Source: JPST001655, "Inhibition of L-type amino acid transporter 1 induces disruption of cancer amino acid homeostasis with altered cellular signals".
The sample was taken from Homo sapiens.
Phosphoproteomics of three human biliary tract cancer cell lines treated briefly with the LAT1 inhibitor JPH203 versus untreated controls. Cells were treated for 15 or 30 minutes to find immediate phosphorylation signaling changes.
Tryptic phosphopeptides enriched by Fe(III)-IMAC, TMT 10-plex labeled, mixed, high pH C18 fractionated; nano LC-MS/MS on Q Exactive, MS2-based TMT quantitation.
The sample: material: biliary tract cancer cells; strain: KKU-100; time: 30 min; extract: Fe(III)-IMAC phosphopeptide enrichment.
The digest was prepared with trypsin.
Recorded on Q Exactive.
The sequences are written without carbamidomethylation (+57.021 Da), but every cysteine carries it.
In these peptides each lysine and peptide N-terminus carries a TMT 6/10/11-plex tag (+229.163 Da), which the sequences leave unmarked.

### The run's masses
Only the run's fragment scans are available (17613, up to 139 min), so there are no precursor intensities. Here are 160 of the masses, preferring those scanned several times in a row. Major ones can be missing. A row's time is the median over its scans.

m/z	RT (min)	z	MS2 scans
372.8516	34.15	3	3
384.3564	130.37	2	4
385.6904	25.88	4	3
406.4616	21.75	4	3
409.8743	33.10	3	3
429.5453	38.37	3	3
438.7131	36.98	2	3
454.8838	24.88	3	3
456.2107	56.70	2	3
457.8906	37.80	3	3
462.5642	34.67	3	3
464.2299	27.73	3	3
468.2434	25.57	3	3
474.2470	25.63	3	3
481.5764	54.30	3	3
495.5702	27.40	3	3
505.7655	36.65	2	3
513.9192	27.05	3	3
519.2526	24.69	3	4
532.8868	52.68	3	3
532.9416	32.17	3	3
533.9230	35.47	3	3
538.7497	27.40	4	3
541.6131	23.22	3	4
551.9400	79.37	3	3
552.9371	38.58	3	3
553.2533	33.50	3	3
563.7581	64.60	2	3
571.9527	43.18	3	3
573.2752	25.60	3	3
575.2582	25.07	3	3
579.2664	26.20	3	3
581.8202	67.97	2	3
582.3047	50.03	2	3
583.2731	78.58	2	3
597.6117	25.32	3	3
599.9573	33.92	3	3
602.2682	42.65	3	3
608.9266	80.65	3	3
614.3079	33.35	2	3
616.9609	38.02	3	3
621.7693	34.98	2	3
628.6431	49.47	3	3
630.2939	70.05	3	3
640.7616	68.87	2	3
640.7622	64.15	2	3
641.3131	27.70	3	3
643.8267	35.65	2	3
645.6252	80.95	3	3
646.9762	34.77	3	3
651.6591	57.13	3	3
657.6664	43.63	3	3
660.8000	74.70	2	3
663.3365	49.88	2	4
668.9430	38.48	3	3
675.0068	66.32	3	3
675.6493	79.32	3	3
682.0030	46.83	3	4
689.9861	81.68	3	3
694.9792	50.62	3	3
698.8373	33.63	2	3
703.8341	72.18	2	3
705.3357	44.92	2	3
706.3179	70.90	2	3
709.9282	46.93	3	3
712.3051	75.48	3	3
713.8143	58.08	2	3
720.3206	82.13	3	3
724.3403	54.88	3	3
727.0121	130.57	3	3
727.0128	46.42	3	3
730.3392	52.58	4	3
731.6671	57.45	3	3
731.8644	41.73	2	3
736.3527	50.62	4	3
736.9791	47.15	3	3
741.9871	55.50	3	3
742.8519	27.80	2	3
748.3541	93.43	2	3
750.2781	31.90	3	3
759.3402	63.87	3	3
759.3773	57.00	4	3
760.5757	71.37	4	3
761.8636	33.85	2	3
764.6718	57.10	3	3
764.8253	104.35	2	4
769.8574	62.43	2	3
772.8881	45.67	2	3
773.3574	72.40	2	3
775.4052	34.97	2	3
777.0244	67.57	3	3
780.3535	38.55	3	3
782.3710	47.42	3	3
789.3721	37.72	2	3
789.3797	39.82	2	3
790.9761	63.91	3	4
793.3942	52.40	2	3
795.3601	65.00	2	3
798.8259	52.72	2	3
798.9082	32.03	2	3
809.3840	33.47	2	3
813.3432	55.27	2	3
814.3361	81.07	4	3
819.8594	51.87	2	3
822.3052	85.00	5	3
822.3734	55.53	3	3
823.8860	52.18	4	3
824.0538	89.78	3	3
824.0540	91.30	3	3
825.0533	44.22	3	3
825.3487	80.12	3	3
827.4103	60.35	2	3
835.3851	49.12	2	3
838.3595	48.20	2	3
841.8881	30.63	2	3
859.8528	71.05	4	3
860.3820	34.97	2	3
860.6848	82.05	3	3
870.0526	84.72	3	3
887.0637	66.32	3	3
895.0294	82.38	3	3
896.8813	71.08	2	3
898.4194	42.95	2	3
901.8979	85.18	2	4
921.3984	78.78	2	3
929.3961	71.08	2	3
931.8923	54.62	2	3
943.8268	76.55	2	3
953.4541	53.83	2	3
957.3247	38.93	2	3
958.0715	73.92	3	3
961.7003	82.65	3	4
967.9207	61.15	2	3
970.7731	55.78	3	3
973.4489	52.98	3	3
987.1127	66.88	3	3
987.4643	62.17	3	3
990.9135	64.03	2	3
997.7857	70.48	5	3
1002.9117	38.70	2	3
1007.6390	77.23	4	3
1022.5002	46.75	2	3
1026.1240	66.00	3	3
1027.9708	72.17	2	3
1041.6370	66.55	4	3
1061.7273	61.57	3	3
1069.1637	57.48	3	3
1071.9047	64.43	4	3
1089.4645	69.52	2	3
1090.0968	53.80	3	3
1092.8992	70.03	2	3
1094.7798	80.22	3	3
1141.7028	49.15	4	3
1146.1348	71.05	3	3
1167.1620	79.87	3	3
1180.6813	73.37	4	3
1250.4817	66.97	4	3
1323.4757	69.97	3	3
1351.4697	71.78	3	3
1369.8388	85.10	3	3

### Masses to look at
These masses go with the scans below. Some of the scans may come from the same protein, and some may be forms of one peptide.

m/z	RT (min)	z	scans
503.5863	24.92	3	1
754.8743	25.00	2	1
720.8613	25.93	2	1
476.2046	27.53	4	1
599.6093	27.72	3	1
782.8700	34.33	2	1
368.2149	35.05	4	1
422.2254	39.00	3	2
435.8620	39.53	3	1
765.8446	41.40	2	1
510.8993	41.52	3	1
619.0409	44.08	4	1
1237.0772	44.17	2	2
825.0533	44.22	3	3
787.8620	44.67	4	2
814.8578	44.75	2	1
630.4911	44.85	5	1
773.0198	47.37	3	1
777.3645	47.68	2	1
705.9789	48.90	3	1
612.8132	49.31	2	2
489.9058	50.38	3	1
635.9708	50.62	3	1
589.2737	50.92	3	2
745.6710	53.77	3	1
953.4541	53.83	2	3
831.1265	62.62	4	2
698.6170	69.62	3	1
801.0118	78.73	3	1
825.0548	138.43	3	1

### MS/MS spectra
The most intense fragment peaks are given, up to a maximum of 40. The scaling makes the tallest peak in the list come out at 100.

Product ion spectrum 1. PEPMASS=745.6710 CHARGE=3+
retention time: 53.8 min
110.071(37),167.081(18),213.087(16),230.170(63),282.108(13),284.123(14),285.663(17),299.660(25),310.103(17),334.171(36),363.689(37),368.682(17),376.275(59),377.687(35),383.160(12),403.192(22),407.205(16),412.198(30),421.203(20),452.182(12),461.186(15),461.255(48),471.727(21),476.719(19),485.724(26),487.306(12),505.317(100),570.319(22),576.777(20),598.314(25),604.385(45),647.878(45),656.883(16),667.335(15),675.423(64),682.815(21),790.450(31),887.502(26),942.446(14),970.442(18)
Assigned peaks:
ion	m/z
y(1) +K	376.275
y(2) +E	505.317
y(3) +V	604.385
y(4) +A	675.423
y(5) +D	790.450
y(6) +P	887.502
b(3) +SSG	461.255
b(4) +H	598.314
b(4)++	299.660
b(5)++ +S(ph)	383.160
y(2)-H2O	487.306
b(5)-H3PO4	667.335
b(5)-H3PO4++	334.171
b(6)-H3PO4++	377.687
b(7)-H3PO4++	421.203
b(7)-H2O++	461.186
b(8)-H3PO4	970.442
b(8)-H3PO4++	485.724
a(4)	570.319
int PD	213.087
int PDA	284.123
immonium H	110.071
intact tag	230.170
Putative peptide: SSGHS(ph)SSELS(ph)PDAVEK
How sure: 95%
Protein: Serine/arginine repetitive matrix protein 2 (SRRM2, Q9UQ35)

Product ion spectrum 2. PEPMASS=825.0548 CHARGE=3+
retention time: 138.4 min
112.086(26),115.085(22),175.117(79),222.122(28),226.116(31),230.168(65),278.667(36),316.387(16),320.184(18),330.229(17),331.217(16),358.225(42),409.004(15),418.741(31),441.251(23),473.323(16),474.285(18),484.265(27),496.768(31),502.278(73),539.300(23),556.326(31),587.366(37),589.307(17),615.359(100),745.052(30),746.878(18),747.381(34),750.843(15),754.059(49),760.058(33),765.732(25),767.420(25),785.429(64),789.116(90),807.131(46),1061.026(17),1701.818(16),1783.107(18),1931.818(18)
Assigned peaks:
ion	m/z
y(1) +R	175.117
y(2) +R	331.217
y(4) +PQ	556.326
y(4)++	278.667
b(1) +Q	358.225
b(3) +GS	502.278
b(4) +I	615.359
y(4)-NH3	539.300
y(5)-H3PO4++	320.184
y(13)-H3PO4++	746.878
b(3)-H2O	484.265
b(6)-H3PO4	785.429
a(1)	330.229
a(3)	474.285
a(4)	587.366
int PQ	226.116
immonium R-NH3	112.086
intact tag	230.168
Putative peptide: QGSITS(ph)PQANEQSVT(ph)PQRR
How sure: 65%
Alternative assignments: QGSIT(ph)SPQANEQSVT(ph)PQRR (20%)
Same sequence; the site is what is uncertain.
Protein: Serine/arginine repetitive matrix protein 2 (SRRM2, Q9UQ35)

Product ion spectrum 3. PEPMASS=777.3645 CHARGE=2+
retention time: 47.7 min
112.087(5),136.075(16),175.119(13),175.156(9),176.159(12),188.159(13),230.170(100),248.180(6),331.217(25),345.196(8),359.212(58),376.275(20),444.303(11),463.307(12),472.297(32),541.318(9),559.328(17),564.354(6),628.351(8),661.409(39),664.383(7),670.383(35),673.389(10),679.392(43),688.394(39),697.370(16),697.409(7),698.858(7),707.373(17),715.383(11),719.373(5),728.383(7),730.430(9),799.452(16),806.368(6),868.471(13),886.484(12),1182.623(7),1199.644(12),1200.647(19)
Assigned peaks:
ion	m/z
y(1) +K	376.275
y(2) +S	463.307
y(3) +T	564.354
y(4) +P	661.409
b(1) +E	359.212
b(2) +I	472.297
b(3) +S	559.328
y(5)-H3PO4	730.430
b(3)-H2O	541.318
b(4)-H3PO4	628.351
a(1)	331.217
a(2)	444.303
p-H3PO4++	728.383
intact tag	230.170
Putative peptide: EISS(ph)S(ph)PTSK
How sure: 95%
Protein: Serine/arginine repetitive matrix protein 2 (SRRM2, Q9UQ35)

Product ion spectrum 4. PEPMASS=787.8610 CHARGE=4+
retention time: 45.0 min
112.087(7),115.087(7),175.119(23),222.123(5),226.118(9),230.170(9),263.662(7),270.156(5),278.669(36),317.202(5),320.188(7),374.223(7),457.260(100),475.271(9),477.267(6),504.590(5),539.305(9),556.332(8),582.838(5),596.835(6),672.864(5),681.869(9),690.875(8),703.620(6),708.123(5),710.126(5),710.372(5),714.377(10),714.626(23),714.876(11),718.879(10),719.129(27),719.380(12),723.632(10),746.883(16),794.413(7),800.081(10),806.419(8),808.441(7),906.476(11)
Assigned peaks:
ion	m/z
y(1) +R	175.119
y(4) +PQR	556.332
y(4)++	278.669
b(1) +S	317.202
b(2) +G	374.223
y(4)-NH3	539.305
y(4)-NH3++	270.156
y(5)-H3PO4++	320.188
y(8)-H3PO4++	477.267
y(13)-H3PO4++	746.883
b(3)-H3PO4	457.260
b(10)-H3PO4++	596.835
int PQ	226.118
immonium R-NH3	112.087
intact tag	230.170
Putative peptide: SGT(ph)PPRQGSITS(ph)PQANEQSVT(ph)PQRR
How sure: 55%
Alternative assignments: SGTPPRQGS(ph)ITS(ph)PQANEQSVT(ph)PQRR (15%)
Same sequence; the site is what is uncertain.
Protein: Serine/arginine repetitive matrix protein 2 (SRRM2, Q9UQ35), if the peptide is right

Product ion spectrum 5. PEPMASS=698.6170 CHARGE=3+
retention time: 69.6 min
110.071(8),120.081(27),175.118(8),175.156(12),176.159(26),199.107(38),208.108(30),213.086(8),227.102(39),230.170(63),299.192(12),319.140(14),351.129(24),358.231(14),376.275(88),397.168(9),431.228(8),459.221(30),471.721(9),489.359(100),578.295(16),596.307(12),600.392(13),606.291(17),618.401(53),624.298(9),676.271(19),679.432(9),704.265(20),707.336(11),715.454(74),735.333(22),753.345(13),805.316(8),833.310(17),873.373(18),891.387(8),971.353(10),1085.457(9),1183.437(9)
Assigned peaks:
ion	m/z
y(1) +K	376.275
y(2) +L	489.359
y(3) +E	618.401
y(4) +P	715.454
y(4)++	358.231
b(1) +S(ph)	397.168
b(3) +CF	704.265
b(4) +E	833.310
y(3)-H2O	600.392
b(2)-H3PO4	459.221
b(3)-H3PO4	606.291
b(4)-H3PO4	735.333
a(3)	676.271
a(4)	805.316
int PE-CO	199.107
int PD	213.086
int PE	227.102
immonium F	120.081
intact tag	230.170
Putative peptide: S(ph)CFES(ph)S(ph)PDPELK
How sure: 99%
Protein: Serine/arginine repetitive matrix protein 2 (SRRM2, Q9UQ35)

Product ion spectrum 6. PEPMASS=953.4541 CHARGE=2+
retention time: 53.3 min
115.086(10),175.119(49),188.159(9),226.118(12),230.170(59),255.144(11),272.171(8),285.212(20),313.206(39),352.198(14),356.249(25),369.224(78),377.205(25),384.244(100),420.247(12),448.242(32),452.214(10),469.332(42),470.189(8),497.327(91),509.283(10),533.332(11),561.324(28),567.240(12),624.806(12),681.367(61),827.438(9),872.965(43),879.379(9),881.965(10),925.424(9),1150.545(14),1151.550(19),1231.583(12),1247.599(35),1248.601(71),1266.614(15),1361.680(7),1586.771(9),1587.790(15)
Assigned peaks:
ion	m/z
y(1) +R	175.119
y(2) +P	272.171
y(3) +P	369.224
b(1) +M(ox)	377.205
b(2) +A	448.242
b(3) +L	561.324
y(2)-NH3	255.144
y(3)-NH3	352.198
y(5)-H3PO4	509.283
y(7)-H3PO4	681.367
y(11)-H3PO4	1150.545
y(12)-H3PO4	1247.599
b(2)-CH4SO	384.244
b(3)-CH4SO	497.327
a(2)	420.247
a(3)	533.332
int PPQE	452.214
int PQED	470.189
int PPQED	567.240
intact tag	230.170
y(11)-H3PO4 isotope	1151.550
Putative peptide: M(ox)ALPPQEDATAS(ph)PPR
How sure: 65%
Alternative assignments: M(ox)ALPPQEDAT(ph)ASPPR (30%)
Same sequence; the site is what is uncertain.
Protein: Serine/arginine repetitive matrix protein 2 (SRRM2, Q9UQ35)

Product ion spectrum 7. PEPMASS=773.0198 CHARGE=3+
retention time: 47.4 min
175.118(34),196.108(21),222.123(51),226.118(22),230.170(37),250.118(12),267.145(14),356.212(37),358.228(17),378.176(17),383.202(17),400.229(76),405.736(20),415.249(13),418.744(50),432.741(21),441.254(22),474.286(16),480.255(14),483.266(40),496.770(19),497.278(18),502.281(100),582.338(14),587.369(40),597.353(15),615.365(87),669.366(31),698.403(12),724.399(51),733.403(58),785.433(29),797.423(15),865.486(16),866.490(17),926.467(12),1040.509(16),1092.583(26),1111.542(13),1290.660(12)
Assigned peaks:
ion	m/z
y(1) +R	175.118
y(3) +PQ	400.229
b(1) +Q	358.228
b(2) +G	415.249
b(3) +S	502.281
b(4) +I	615.365
y(3)-NH3	383.202
y(4)-H3PO4	483.266
y(5)-H3PO4	582.338
y(6)-H3PO4	669.366
y(7)-H3PO4	797.423
y(8)-H3PO4	926.467
y(9)-H3PO4	1040.509
y(10)-H3PO4	1111.542
b(4)-H2O	597.353
b(5)-H2O	698.403
b(6)-H3PO4	785.433
a(3)	474.286
a(4)	587.369
int PQ	226.118
intact tag	230.170
Putative peptide: QGSITS(ph)PQANEQSVT(ph)PQR
How sure: 70%
Alternative assignments: QGSIT(ph)SPQANEQSVT(ph)PQR (25%)
Same sequence; the site is what is uncertain.
Protein: Serine/arginine repetitive matrix protein 2 (SRRM2, Q9UQ35)

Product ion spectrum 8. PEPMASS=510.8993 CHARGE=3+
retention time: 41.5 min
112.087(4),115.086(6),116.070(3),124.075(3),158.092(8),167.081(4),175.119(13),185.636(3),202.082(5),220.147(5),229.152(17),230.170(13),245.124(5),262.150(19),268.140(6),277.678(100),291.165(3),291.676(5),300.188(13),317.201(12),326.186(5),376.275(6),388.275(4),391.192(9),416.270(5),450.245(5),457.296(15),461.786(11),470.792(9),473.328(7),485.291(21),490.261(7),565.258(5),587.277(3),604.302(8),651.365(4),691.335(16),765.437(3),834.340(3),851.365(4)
Assigned peaks:
ion	m/z
y(1) +R	175.119
y(2) +S	262.150
y(3) +E	391.192
y(4) +V	490.261
y(5) +N	604.302
y(6) +S	691.335
y(7) +C	851.365
b(1) +S	317.201
b(2) +V	416.270
y(1)-NH3	158.092
y(2)-NH3	245.124
y(5)-NH3	587.277
y(7)-NH3	834.340
b(3)-H3PO4	485.291
b(3)-H2O	565.258
a(2)	388.275
immonium R-NH3	112.087
intact tag	230.170
Putative peptide: SVS(ph)PCSNVESR
How sure: 99%
Protein: Serine/arginine repetitive matrix protein 2 (SRRM2, Q9UQ35)

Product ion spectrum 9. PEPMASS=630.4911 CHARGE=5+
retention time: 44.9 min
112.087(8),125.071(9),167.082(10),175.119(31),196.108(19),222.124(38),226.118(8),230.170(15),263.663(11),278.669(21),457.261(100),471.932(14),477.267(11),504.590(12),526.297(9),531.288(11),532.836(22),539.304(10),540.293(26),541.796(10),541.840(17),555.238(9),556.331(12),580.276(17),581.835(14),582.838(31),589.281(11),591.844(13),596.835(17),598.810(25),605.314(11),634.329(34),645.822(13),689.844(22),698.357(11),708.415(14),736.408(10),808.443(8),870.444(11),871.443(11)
Assigned peaks:
ion	m/z
y(1) +R	175.119
y(4) +PQR	556.331
y(4)++	278.669
b(3) +SGT(ph)	555.238
b(9)++	589.281
b(10)++ +I	645.822
y(4)-NH3	539.304
y(8)-H3PO4++	477.267
y(10)-H3PO4++	598.810
y(11)-H3PO4++	634.329
y(12)-H3PO4++	698.357
b(3)-H3PO4	457.261
b(9)-H3PO4++	540.293
b(9)-H2O++	580.276
b(10)-H3PO4++	596.835
int PQ	226.118
immonium R-NH3	112.087
intact tag	230.170
Putative peptide: SGT(ph)PPRQGSITS(ph)PQANEQSVT(ph)PQRR
How sure: 35%
Alternative assignments: SGT(ph)PPRQGSITS(ph)PQANEQS(ph)VTPQRR (15%); S(ph)GTPPRQGSITS(ph)PQANEQSVT(ph)PQRR (10%); SGT(ph)PPRQGSIT(ph)SPQANEQSVT(ph)PQRR (5%)
Same sequence; the site is what is uncertain.
Protein: Serine/arginine repetitive matrix protein 2 (SRRM2, Q9UQ35), if the peptide is right

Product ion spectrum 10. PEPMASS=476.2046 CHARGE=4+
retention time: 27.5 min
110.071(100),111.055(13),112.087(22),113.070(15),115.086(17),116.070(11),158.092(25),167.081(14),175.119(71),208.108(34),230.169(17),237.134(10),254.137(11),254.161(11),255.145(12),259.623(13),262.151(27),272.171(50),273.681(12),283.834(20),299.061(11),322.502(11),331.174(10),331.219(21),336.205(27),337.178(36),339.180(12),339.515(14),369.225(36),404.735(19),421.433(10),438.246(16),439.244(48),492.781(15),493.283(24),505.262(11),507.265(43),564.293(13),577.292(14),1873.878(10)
Assigned peaks:
ion	m/z
y(1) +R	175.119
y(2) +P	272.171
y(3) +P	369.225
b(1) +T	331.219
b(4)++ +PSR	336.205
b(5)++ +H	404.735
y(1)-NH3	158.092
y(2)-H2O	254.161
y(2)-NH3	255.145
y(4)-H3PO4	438.246
b(6)-H3PO4++	439.244
immonium H	110.071
immonium R-NH3	112.087
intact tag	230.169
Putative peptide: TPSRHS(ph)CSGSS(ph)PPR
How sure: 70%
Alternative assignments: TPSRHSCSGS(ph)S(ph)PPR (10%); TPSRHSCS(ph)GSS(ph)PPR (10%)
Same sequence; the site is what is uncertain.
Protein: Serine/arginine repetitive matrix protein 2 (SRRM2, Q9UQ35)

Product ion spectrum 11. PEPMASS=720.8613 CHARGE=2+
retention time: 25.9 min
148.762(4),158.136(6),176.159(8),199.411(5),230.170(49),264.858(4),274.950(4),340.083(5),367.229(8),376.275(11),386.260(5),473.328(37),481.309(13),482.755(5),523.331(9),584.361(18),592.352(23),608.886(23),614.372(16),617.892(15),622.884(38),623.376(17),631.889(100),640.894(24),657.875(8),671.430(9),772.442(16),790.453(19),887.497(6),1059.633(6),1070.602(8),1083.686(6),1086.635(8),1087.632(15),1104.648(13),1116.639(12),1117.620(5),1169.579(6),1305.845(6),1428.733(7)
Assigned peaks:
ion	m/z
y(1) +K	376.275
y(2) +P	473.328
b(1) +H	367.229
b(2) +R	523.331
b(3)-H3PO4	592.352
intact tag	230.170
Putative peptide: HRS(ph)PT(ph)PK
How sure: 90%
Protein: Serine/arginine repetitive matrix protein 2 (SRRM2, Q9UQ35)

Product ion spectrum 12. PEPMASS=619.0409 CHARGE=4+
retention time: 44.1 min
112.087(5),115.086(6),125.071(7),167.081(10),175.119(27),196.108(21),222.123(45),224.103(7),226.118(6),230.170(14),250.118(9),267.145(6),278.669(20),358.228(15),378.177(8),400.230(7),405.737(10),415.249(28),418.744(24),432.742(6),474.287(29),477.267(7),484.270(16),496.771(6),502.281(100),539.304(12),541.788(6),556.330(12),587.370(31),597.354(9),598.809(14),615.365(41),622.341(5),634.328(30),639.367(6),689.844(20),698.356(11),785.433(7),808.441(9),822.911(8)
Assigned peaks:
ion	m/z
y(1) +R	175.119
y(4) +PQR	556.330
y(4)++	278.669
b(1) +Q	358.228
b(2) +G	415.249
b(3) +S	502.281
b(4) +I	615.365
y(4)-NH3	539.304
y(5)-H3PO4	639.367
y(8)-H3PO4++	477.267
y(9)-H3PO4++	541.788
y(10)-H3PO4++	598.809
y(11)-H3PO4++	634.328
y(12)-H3PO4++	698.356
b(3)-H2O	484.270
b(4)-H2O	597.354
b(6)-H3PO4	785.433
a(3)	474.287
a(4)	587.370
int PQ	226.118
immonium R-NH3	112.087
intact tag	230.170
Putative peptide: QGSITS(ph)PQANEQSVT(ph)PQRR
How sure: 85%
Alternative assignments: QGSIT(ph)SPQANEQSVT(ph)PQRR (10%)
Same sequence; the site is what is uncertain.
Protein: Serine/arginine repetitive matrix protein 2 (SRRM2, Q9UQ35)

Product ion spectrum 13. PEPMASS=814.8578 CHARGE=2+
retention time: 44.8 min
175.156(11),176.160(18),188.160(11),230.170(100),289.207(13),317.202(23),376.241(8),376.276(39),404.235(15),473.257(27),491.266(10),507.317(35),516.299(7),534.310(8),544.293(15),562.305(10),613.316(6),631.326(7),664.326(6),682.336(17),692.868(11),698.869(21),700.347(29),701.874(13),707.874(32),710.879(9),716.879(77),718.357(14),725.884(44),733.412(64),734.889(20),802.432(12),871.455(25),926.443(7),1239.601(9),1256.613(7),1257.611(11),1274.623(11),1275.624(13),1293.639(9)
Assigned peaks:
ion	m/z
y(1) +K	376.276
y(2) +M	507.317
y(4) +PE	733.412
b(1) +S	317.202
b(2) +S	404.235
b(3) +S	491.266
b(4) +A	562.305
y(5)-H3PO4	802.432
b(3)-H2O	473.257
b(4)-H2O	544.293
b(5)-H3PO4	631.326
a(1)	289.207
a(2)	376.241
a(4)	534.310
intact tag	230.170
Putative peptide: SSSAS(ph)S(ph)PEMK
How sure: 98%
Protein: Serine/arginine repetitive matrix protein 2 (SRRM2, Q9UQ35)

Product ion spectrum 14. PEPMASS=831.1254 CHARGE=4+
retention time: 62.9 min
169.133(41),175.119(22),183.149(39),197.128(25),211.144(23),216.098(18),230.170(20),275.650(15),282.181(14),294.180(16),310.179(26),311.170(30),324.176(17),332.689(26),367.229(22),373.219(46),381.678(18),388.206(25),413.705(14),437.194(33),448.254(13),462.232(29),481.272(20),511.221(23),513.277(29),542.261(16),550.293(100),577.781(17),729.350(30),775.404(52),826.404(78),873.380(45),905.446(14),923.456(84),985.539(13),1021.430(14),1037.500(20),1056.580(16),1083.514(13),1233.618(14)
Assigned peaks: -
Putative peptide: no reliable match

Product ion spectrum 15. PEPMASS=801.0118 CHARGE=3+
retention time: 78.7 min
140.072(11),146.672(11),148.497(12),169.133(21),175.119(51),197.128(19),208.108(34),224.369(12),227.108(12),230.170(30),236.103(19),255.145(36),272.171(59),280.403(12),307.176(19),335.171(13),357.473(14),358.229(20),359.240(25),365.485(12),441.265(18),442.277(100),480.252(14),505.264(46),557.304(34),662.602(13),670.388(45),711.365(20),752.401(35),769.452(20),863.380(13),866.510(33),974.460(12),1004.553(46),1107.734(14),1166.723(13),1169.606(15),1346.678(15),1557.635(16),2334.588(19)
Assigned peaks:
ion	m/z
y(1) +R	175.119
y(2) +P	272.171
y(4) +AV	442.277
y(5) +D	557.304
y(6) +L	670.388
y(7) +V	769.452
y(8) +P	866.510
b(2) +AG	358.229
b(3) +M(ox)	505.264
y(2)-NH3	255.145
b(3)-CH4SO	441.265
int PV-CO	169.133
int PV	197.128
intact tag	230.170
Putative peptide: AGM(ox)SS(ph)NQS(ph)ISS(ph)PVLDAVPR
How sure: 20%
Alternative assignments: AGM(ox)SS(ph)NQSIS(ph)S(ph)PVLDAVPR (15%); AGM(ox)S(ph)S(ph)NQSISS(ph)PVLDAVPR (15%); AGM(ox)S(ph)SNQS(ph)ISS(ph)PVLDAVPR (10%)
Same sequence; the site is what is uncertain.
Protein: Serine/arginine repetitive matrix protein 2 (SRRM2, Q9UQ35), if the peptide is right

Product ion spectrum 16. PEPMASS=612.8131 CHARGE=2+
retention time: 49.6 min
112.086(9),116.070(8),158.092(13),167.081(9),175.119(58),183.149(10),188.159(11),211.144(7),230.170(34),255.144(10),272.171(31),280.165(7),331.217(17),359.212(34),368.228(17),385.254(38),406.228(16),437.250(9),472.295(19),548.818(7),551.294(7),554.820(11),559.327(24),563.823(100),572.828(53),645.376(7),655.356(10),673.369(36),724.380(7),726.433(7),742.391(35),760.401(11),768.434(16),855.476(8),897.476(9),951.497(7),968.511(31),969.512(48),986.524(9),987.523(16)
Assigned peaks:
ion	m/z
y(1) +R	175.119
y(3) +PL	385.254
b(1) +E	359.212
b(2) +L	472.295
b(3) +S	559.327
b(4) +N	673.369
y(1)-NH3	158.092
y(3)-NH3	368.228
y(7)-H3PO4	768.434
b(4)-H2O	655.356
b(5)-H3PO4	742.391
a(1)	331.217
a(4)	645.376
p-H3PO4++	563.823
int PL-CO	183.149
int PL	211.144
immonium R-NH3	112.086
intact tag	230.170
Putative peptide: ELSNS(ph)PLR
How sure: 98%
Protein: Serine/arginine repetitive matrix protein 2 (SRRM2, Q9UQ35)

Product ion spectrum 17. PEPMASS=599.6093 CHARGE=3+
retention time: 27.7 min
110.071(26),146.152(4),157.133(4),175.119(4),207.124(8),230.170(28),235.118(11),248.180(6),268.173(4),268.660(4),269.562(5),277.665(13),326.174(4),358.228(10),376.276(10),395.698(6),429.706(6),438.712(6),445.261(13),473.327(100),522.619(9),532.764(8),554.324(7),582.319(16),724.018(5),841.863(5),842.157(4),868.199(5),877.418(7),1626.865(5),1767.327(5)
Assigned peaks:
ion	m/z
y(1) +K	376.276
y(2) +P	473.327
b(1) +Q	358.228
b(2) +S	445.261
b(3) +H	582.319
b(4)-H3PO4++	326.174
a(3)	554.324
int PH-CO	207.124
int PH	235.118
immonium H	110.071
intact tag	230.170
Putative peptide: QSHS(ph)SSS(ph)PHPK
How sure: 50%
Alternative assignments: QSHS(ph)SS(ph)SPHPK (15%); QSHS(ph)S(ph)SSPHPK (15%); QSHSSS(ph)S(ph)PHPK (10%)
Same sequence; the site is what is uncertain.
Protein: Serine/arginine repetitive matrix protein 2 (SRRM2, Q9UQ35)

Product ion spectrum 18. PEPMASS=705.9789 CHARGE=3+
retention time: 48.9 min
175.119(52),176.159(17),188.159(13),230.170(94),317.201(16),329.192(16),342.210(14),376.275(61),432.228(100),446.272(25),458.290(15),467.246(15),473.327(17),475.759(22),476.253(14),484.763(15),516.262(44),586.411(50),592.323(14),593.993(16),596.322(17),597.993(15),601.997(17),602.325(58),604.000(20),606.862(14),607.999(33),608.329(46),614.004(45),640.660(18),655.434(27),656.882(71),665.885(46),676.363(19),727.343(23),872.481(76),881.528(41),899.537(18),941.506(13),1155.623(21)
Assigned peaks:
ion	m/z
y(1) +R	175.119
y(4) +LAS	446.272
y(6) +TE	676.363
y(8) +PV	872.481
y(9)-H3PO4	941.506
intact tag	230.170
Putative peptide: GGRS(ph)RSS(ph)S(ph)PVTELASR
How sure: 35%
Alternative assignments: GGRSRS(ph)S(ph)S(ph)PVTELASR (30%); GGRS(ph)RS(ph)SS(ph)PVTELASR (10%)
Same sequence; the site is what is uncertain.
Protein: Serine/arginine repetitive matrix protein 2 (SRRM2, Q9UQ35), if the peptide is right

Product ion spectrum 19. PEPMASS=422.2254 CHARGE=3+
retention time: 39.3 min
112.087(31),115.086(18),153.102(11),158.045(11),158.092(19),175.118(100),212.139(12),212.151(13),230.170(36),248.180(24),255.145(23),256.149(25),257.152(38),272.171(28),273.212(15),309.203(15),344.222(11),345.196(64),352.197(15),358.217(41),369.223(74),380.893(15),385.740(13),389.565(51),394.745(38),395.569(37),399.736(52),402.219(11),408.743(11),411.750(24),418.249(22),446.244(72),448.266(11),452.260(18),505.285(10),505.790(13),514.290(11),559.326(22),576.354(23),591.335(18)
Assigned peaks:
ion	m/z
y(1) +R	175.118
y(2) +P	272.171
y(3) +P	369.223
b(1) +D	345.196
b(2) +T	446.244
b(3) +L	559.326
b(4)++ +R	358.217
y(1)-NH3	158.092
y(2)-NH3	255.145
y(3)-NH3	352.197
y(4)-H3PO4	452.260
y(7)-H3PO4++	411.750
b(5)-H3PO4++	399.736
b(6)-H3PO4++	448.266
a(2)	418.249
p-H3PO4+++	389.565
immonium R-NH3	112.087
intact tag	230.170
Putative peptide: DTLRT(ph)PPR
How sure: 99%
Protein: Serine/arginine repetitive matrix protein 2 (SRRM2, Q9UQ35)

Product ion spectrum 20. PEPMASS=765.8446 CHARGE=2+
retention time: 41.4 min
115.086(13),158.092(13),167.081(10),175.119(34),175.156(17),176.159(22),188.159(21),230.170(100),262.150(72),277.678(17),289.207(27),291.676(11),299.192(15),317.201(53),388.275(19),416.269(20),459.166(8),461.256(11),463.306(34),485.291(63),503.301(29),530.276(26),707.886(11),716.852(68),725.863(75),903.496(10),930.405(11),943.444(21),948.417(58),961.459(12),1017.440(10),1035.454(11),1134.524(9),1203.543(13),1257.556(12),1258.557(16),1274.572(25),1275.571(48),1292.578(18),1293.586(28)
Same neutral mass as scan 8, in a different charge state and at about the same time. The peaks in common include that scan's b(1), b(2), y(1) and y(2).
Assigned peaks:
ion	m/z
y(1) +R	175.119
y(2) +S	262.150
y(8)	948.417
b(1) +S	317.201
b(2) +V	416.269
y(1)-NH3	158.092
y(8)-H2O	930.405
y(9)-H3PO4	1017.440
b(3)-H3PO4	485.291
b(7)-H3PO4	943.444
a(1)	289.207
a(2)	388.275
p-H3PO4++	716.852
int PCSN	459.166
intact tag	230.170
Putative peptide: SVS(ph)PCSNVESR
How sure: 95%
Protein: Serine/arginine repetitive matrix protein 2 (SRRM2, Q9UQ35)

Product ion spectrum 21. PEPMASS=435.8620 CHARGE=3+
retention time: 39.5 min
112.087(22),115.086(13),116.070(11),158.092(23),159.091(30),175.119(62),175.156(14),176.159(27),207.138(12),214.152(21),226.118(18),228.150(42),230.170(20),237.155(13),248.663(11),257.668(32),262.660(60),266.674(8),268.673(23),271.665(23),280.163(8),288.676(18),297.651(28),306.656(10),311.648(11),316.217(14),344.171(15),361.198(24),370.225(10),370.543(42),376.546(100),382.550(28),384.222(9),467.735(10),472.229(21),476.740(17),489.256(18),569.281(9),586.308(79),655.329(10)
Assigned peaks:
ion	m/z
y(1) +R	175.119
y(2) +W	361.198
y(3) +Q	489.256
y(4) +P	586.308
y(1)-NH3	158.092
y(2)-NH3	344.171
y(3)-NH3	472.229
y(4)-NH3	569.281
y(5)-H3PO4	655.329
b(2)-H3PO4++	228.150
b(3)-H3PO4++	311.648
immonium R-NH3	112.087
immonium W	159.091
intact tag	230.170
Putative peptide: S(ph)RS(ph)PQWR
How sure: 99%
Protein: Serine/arginine repetitive matrix protein 2 (SRRM2, Q9UQ35)

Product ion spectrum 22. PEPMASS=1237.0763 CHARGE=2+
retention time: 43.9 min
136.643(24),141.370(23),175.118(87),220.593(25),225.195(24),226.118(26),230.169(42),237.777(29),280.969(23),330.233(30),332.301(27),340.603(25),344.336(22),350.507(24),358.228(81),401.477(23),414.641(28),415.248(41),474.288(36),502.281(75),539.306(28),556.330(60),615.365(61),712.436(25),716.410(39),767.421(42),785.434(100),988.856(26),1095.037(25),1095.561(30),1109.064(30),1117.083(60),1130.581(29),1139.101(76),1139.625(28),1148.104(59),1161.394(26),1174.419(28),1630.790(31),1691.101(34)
Same neutral mass as scan 12, at another charge and at about the same time. Recurring here: that scan's b(1), b(2), b(3), b(4), y(1) and y(4).
Assigned peaks:
ion	m/z
y(1) +R	175.118
y(4) +PQR	556.330
b(1) +Q	358.228
b(2) +G	415.248
b(3) +S	502.281
b(4) +I	615.365
b(5) +T	716.410
y(4)-NH3	539.306
b(6)-H3PO4	785.434
a(1)	330.233
a(3)	474.288
int PQ	226.118
intact tag	230.169
Putative peptide: QGSITS(ph)PQANEQSVT(ph)PQRR
How sure: 70%
Alternative assignments: QGSITS(ph)PQANEQS(ph)VTPQRR (10%); QGSITSPQANEQS(ph)VT(ph)PQRR (10%)
Same sequence; the site is what is uncertain.
Protein: Serine/arginine repetitive matrix protein 2 (SRRM2, Q9UQ35)

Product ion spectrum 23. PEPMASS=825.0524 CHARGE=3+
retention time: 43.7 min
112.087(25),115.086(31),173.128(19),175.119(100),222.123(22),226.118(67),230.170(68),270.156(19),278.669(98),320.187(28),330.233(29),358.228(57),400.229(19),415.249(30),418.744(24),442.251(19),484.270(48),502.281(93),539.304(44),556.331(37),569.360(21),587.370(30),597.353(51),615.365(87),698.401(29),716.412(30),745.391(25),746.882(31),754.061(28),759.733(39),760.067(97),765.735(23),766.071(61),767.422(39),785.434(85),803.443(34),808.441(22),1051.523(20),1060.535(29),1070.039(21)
Same neutral mass as scan 12, at another charge and at about the same time. Shared peaks include that scan's b(1), b(2), b(3), b(4), y(1), y(4) and y(4)++.
Assigned peaks:
ion	m/z
y(1) +R	175.119
y(4) +PQR	556.331
y(4)++	278.669
b(1) +Q	358.228
b(2) +G	415.249
b(3) +S	502.281
b(4) +I	615.365
b(5) +T	716.412
y(3)-NH3	442.251
y(4)-NH3	539.304
y(4)-NH3++	270.156
y(5)-H3PO4++	320.187
y(13)-H3PO4++	746.882
b(3)-H2O	484.270
b(4)-H2O	597.353
b(5)-H2O	698.401
b(6)-H3PO4	785.434
a(1)	330.233
a(4)	587.370
int PQ	226.118
immonium R-NH3	112.087
intact tag	230.170
Putative peptide: QGSITS(ph)PQANEQSVT(ph)PQRR
How sure: 75%
Alternative assignments: QGSITSPQANEQS(ph)VT(ph)PQRR (20%)
Same sequence; the site is what is uncertain.
Protein: Serine/arginine repetitive matrix protein 2 (SRRM2, Q9UQ35)

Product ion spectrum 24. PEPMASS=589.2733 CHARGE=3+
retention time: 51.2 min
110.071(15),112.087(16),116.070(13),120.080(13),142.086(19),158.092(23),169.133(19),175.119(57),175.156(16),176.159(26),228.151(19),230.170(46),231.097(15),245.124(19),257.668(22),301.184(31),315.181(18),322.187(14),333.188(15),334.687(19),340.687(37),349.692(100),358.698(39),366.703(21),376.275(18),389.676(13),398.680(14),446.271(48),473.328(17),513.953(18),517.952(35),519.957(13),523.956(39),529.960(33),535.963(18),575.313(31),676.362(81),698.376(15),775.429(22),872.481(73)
Assigned peaks:
ion	m/z
y(1) +R	175.119
y(3) +AS	333.188
y(4) +L	446.271
y(5) +E	575.313
y(6) +T	676.362
y(7) +V	775.429
y(8) +P	872.481
y(1)-NH3	158.092
y(2)-NH3	245.124
b(2)-H3PO4++	228.151
b(5)-H3PO4++	398.680
immonium R-NH3	112.087
intact tag	230.170
Putative peptide: S(ph)RSSS(ph)PVTELASR
How sure: 75%
Alternative assignments: SRSS(ph)S(ph)PVTELASR (15%); SRS(ph)SS(ph)PVTELASR (10%)
Same sequence; the site is what is uncertain.
Protein: Serine/arginine repetitive matrix protein 2 (SRRM2, Q9UQ35)

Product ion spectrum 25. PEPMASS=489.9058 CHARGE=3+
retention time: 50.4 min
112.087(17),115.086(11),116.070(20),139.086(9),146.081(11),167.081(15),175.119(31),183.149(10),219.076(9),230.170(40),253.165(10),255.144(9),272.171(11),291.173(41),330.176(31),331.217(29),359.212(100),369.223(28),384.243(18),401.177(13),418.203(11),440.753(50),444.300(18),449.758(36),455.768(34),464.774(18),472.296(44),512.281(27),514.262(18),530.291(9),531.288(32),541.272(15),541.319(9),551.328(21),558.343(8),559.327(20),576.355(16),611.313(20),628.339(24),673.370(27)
Against scan 16, the neutral mass is about 243.08 Da heavier. Shared peaks include scan 16's b(1), b(2), b(3) and b(4). Moved by the same mass: that scan's y(1) to 418.203 (y(3) here), y(3) to 628.339 (y(5) here).
Assigned peaks:
ion	m/z
y(3) +REN	418.203
y(4) +L	531.288
y(5) +P	628.339
b(1) +E	359.212
b(2) +L	472.296
b(3) +S	559.327
b(4) +N	673.370
y(3)-NH3	401.177
y(4)-NH3	514.262
y(5)-NH3	611.313
b(3)-H2O	541.319
a(1)	331.217
a(2)	444.300
immonium R-NH3	112.087
intact tag	230.170
Putative peptide: ELSNS(ph)PLREN
How sure: 99%
Protein: Serine/arginine repetitive matrix protein 2 (SRRM2, Q9UQ35)

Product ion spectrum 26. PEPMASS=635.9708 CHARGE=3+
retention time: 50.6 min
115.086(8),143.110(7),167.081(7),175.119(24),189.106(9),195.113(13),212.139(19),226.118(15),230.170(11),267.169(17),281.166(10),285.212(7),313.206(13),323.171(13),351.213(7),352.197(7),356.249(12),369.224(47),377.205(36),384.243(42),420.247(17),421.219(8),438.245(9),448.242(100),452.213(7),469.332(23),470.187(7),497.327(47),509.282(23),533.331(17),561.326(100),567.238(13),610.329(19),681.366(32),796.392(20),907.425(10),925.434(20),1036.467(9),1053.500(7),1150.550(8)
Assigned peaks:
ion	m/z
y(1) +R	175.119
y(3) +PP	369.224
b(1) +M(ox)	377.205
b(2) +A	448.242
b(3) +L	561.326
y(3)-H2O	351.213
y(3)-NH3	352.197
y(4)-H3PO4	438.245
y(5)-H3PO4	509.282
y(6)-H3PO4	610.329
y(7)-H3PO4	681.366
y(8)-H3PO4	796.392
y(9)-H3PO4	925.434
y(10)-H3PO4	1053.500
y(10)-H2O++	567.238
y(11)-H3PO4	1150.550
b(2)-CH4SO	384.243
b(3)-CH4SO	497.327
a(2)	420.247
a(3)	533.331
int PP	195.113
int PQ	226.118
int PPQ	323.171
int PPQE	452.213
int PQED	470.187
intact tag	230.170
Putative peptide: M(ox)ALPPQEDATAS(ph)PPR
How sure: 99%
Protein: Serine/arginine repetitive matrix protein 2 (SRRM2, Q9UQ35)

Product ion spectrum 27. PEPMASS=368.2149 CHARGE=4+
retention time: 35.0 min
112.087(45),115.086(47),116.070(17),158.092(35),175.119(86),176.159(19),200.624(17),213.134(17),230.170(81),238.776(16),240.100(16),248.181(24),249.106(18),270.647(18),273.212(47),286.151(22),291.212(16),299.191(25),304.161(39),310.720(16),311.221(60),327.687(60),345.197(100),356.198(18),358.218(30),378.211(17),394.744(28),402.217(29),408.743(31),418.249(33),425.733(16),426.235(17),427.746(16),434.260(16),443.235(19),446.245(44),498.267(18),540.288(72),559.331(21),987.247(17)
Relative to scan 19, this peptide measures about 205.18 Da heavier. The peaks in common include that scan's b(1), b(2), b(3), b(4)++ and y(1).
Assigned peaks:
ion	m/z
y(1) +R	175.119
y(2) +E	304.161
y(5)++ +PPR	327.687
y(6)++ +T	378.211
b(1) +D	345.197
b(2) +T	446.245
b(3) +L	559.331
b(4)++ +R	358.218
b(5)++ +T	408.743
y(1)-NH3	158.092
y(2)-H2O	286.151
y(3)-NH3	443.235
y(4)-NH3	540.288
y(4)-NH3++	270.647
a(2)	418.249
immonium R-NH3	112.087
intact tag	230.170
Putative peptide: DTLRTPPRER
How sure: 99%
Protein: Serine/arginine repetitive matrix protein 2 (SRRM2, Q9UQ35)

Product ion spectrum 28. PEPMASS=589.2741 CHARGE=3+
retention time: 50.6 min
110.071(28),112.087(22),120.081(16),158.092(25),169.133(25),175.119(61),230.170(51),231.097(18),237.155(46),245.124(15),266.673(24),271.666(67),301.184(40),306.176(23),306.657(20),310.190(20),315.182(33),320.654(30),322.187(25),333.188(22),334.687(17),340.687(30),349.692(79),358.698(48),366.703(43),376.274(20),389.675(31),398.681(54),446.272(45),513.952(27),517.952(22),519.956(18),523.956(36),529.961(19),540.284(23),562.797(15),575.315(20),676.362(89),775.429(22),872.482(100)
Assigned peaks:
ion	m/z
y(1) +R	175.119
y(3) +AS	333.188
y(4) +L	446.272
y(5) +E	575.315
y(6) +T	676.362
y(7) +V	775.429
y(8) +P	872.482
b(2)++ +SR	237.155
b(3)++ +S(ph)	320.654
y(1)-NH3	158.092
y(2)-NH3	245.124
b(3)-H3PO4++	271.666
b(5)-H3PO4++	398.681
int TE	231.097
immonium R-NH3	112.087
intact tag	230.170
Putative peptide: SRS(ph)SS(ph)PVTELASR
How sure: 90%
Protein: Serine/arginine repetitive matrix protein 2 (SRRM2, Q9UQ35)

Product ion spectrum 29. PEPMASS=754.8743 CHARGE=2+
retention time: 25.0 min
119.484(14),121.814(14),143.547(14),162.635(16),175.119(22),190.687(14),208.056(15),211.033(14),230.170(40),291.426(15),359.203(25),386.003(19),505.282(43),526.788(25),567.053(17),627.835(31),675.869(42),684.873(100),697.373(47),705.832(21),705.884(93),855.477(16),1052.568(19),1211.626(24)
Assigned peaks:
ion	m/z
y(1) +R	175.119
y(3) +PS	359.203
b(3) +SST	505.282
b(6) +PPR	855.477
b(8)-H3PO4	1052.568
b(8)-H3PO4++	526.788
p-H3PO4++	705.884
intact tag	230.170
Putative peptide: SSTPPRQS(ph)PSR
How sure: 90%
Protein: Serine/arginine repetitive matrix protein 2 (SRRM2, Q9UQ35)

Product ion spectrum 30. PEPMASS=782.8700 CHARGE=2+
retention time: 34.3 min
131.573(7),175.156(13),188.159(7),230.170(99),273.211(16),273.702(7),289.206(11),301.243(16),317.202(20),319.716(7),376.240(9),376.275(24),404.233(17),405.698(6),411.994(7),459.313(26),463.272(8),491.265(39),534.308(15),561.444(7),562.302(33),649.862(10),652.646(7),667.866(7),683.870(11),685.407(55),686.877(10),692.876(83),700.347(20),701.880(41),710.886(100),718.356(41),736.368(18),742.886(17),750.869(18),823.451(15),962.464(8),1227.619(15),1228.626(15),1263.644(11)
Against scan 13, this peptide measures about 63.98 Da lighter. Shared peaks include scan 13's b(1), b(2), b(3), b(4) and y(1).
Assigned peaks:
ion	m/z
y(1) +K	376.275
b(1) +S	317.202
b(2) +S	404.233
b(3) +S	491.265
b(4) +A	562.302
y(2)-CH4SO	459.313
y(4)-CH4SO	685.407
b(6)-H3PO4	718.356
a(1)	289.206
a(2)	376.240
a(3)	463.272
a(4)	534.308
p-CH4SO++	750.869
intact tag	230.170
Putative peptide: SSSASS(ph)PEM(ox)K
How sure: 75%
Alternative assignments: SSSAS(ph)SPEM(ox)K (25%)
Same sequence; the site is what is uncertain.
Protein: Serine/arginine repetitive matrix protein 2 (SRRM2, Q9UQ35)

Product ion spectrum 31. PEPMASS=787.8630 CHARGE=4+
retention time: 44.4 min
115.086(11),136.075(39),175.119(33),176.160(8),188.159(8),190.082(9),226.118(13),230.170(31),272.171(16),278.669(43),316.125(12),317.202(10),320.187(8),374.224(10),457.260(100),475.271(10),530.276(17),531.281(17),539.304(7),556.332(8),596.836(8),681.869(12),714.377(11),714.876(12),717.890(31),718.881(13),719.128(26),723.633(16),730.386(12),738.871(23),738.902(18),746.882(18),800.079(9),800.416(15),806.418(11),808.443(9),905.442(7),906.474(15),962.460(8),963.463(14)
Compared with scan 12, this peptide measures about 675.29 Da heavier. Recurring here: that scan's y(1), y(4) and y(4)++.
Assigned peaks:
ion	m/z
y(1) +R	175.119
y(4) +PQR	556.332
y(4)++	278.669
b(1) +S	317.202
b(2) +G	374.224
b(6)	905.442
y(4)-NH3	539.304
y(5)-H3PO4++	320.187
y(13)-H3PO4++	746.882
b(3)-H3PO4	457.260
b(10)-H3PO4++	596.836
intact tag	230.170
Putative peptide: SGT(ph)PPRQGSITS(ph)PQANEQSVT(ph)PQRR
How sure: 65%
Alternative assignments: SGTPPRQGS(ph)ITS(ph)PQANEQSVT(ph)PQRR (10%); SGT(ph)PPRQGSIT(ph)SPQANEQSVT(ph)PQRR (5%)
Same sequence; the site is what is uncertain.
Protein: Serine/arginine repetitive matrix protein 2 (SRRM2, Q9UQ35), if the peptide is right

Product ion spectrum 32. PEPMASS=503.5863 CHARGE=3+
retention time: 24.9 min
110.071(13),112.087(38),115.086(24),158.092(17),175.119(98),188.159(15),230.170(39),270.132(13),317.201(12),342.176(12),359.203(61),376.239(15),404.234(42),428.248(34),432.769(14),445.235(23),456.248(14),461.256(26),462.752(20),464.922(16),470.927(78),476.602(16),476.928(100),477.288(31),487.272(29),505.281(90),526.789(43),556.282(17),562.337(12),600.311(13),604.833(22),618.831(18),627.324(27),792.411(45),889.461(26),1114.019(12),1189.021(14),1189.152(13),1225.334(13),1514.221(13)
Same neutral mass as scan 29, at another charge and at about the same time. The peaks in common include that scan's b(3), y(1) and y(3).
Assigned peaks:
ion	m/z
y(1) +R	175.119
y(3) +PS	359.203
b(1) +S	317.201
b(2) +S	404.234
b(3) +T	505.281
b(6)++ +PPR	428.248
y(1)-NH3	158.092
y(3)-NH3	342.176
y(5)-H3PO4	556.282
b(3)-H2O	487.272
b(8)-H3PO4++	526.789
b(10)-H3PO4++	618.831
a(2)	376.239
a(3)	477.288
p-H3PO4+++	470.927
immonium R-NH3	112.087
intact tag	230.170
Putative peptide: SSTPPRQS(ph)PSR
How sure: 99%
Protein: Serine/arginine repetitive matrix protein 2 (SRRM2, Q9UQ35)

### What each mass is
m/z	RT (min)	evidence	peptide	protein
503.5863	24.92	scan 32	SSTPPRQS(ph)PSR	SRRM2
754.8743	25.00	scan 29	SSTPPRQS(ph)PSR	SRRM2
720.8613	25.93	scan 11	HRS(ph)PT(ph)PK	SRRM2
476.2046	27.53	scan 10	TPSRHS(ph)CSGSS(ph)PPR (site uncertain)	SRRM2
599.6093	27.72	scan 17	QSHS(ph)SSS(ph)PHPK (site uncertain)	SRRM2
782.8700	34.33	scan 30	SSSASS(ph)PEM(ox)K (site uncertain)	SRRM2
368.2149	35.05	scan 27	DTLRTPPRER	SRRM2
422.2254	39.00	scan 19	DTLRT(ph)PPR	SRRM2
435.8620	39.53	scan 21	S(ph)RS(ph)PQWR	SRRM2
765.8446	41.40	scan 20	SVS(ph)PCSNVESR	SRRM2
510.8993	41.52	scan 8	SVS(ph)PCSNVESR	SRRM2
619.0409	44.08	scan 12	QGSITS(ph)PQANEQSVT(ph)PQRR (site uncertain)	SRRM2
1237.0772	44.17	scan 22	QGSITS(ph)PQANEQSVT(ph)PQRR (site uncertain)	SRRM2
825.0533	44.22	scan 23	QGSITS(ph)PQANEQSVT(ph)PQRR (site uncertain)	SRRM2
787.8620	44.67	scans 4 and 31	SGT(ph)PPRQGSITS(ph)PQANEQSVT(ph)PQRR (uncertain)	SRRM2, if the peptide is right
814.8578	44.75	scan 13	SSSAS(ph)S(ph)PEMK	SRRM2
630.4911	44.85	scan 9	SGT(ph)PPRQGSITS(ph)PQANEQSVT(ph)PQRR (only a guess)	SRRM2, if the peptide is right
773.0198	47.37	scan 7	QGSITS(ph)PQANEQSVT(ph)PQR (site uncertain)	SRRM2
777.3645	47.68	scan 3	EISS(ph)S(ph)PTSK	SRRM2
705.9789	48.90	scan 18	GGRS(ph)RSS(ph)S(ph)PVTELASR (only a guess)	SRRM2, if the peptide is right
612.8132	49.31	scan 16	ELSNS(ph)PLR	SRRM2
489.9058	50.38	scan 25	ELSNS(ph)PLREN	SRRM2
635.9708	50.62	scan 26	M(ox)ALPPQEDATAS(ph)PPR	SRRM2
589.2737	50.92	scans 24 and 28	SRS(ph)SS(ph)PVTELASR	SRRM2
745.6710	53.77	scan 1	SSGHS(ph)SSELS(ph)PDAVEK	SRRM2
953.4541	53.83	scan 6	M(ox)ALPPQEDATAS(ph)PPR (site uncertain)	SRRM2
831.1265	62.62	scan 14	not assigned	-
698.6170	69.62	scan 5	S(ph)CFES(ph)S(ph)PDPELK	SRRM2
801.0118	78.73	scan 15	AGM(ox)SS(ph)NQS(ph)ISS(ph)PVLDAVPR (only a guess)	SRRM2, if the peptide is right
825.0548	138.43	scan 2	QGSITS(ph)PQANEQSVT(ph)PQRR (site uncertain)	SRRM2

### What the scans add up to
- Scans 1, 2, 3, 5, 6, 7, 8, 10, 11, 12, 13, 16, 17, 19, 20, 21, 22, 23, 24, 25, 26, 27, 28, 29, 30 and 32: 18 peptides of Serine/arginine repetitive matrix protein 2 (SRRM2, Q9UQ35). These scans cover residues 229-235, 452-460, 508-514, 833-843, 852-882, 885-898, 901-911, 952-962, 1099-1111, 1168-1182, 1204-1213, 1316-1325, 1378-1393 and 1419-1428 of its 2752 residues. Scans 4, 9, 15, 18 and 31 may belong here too.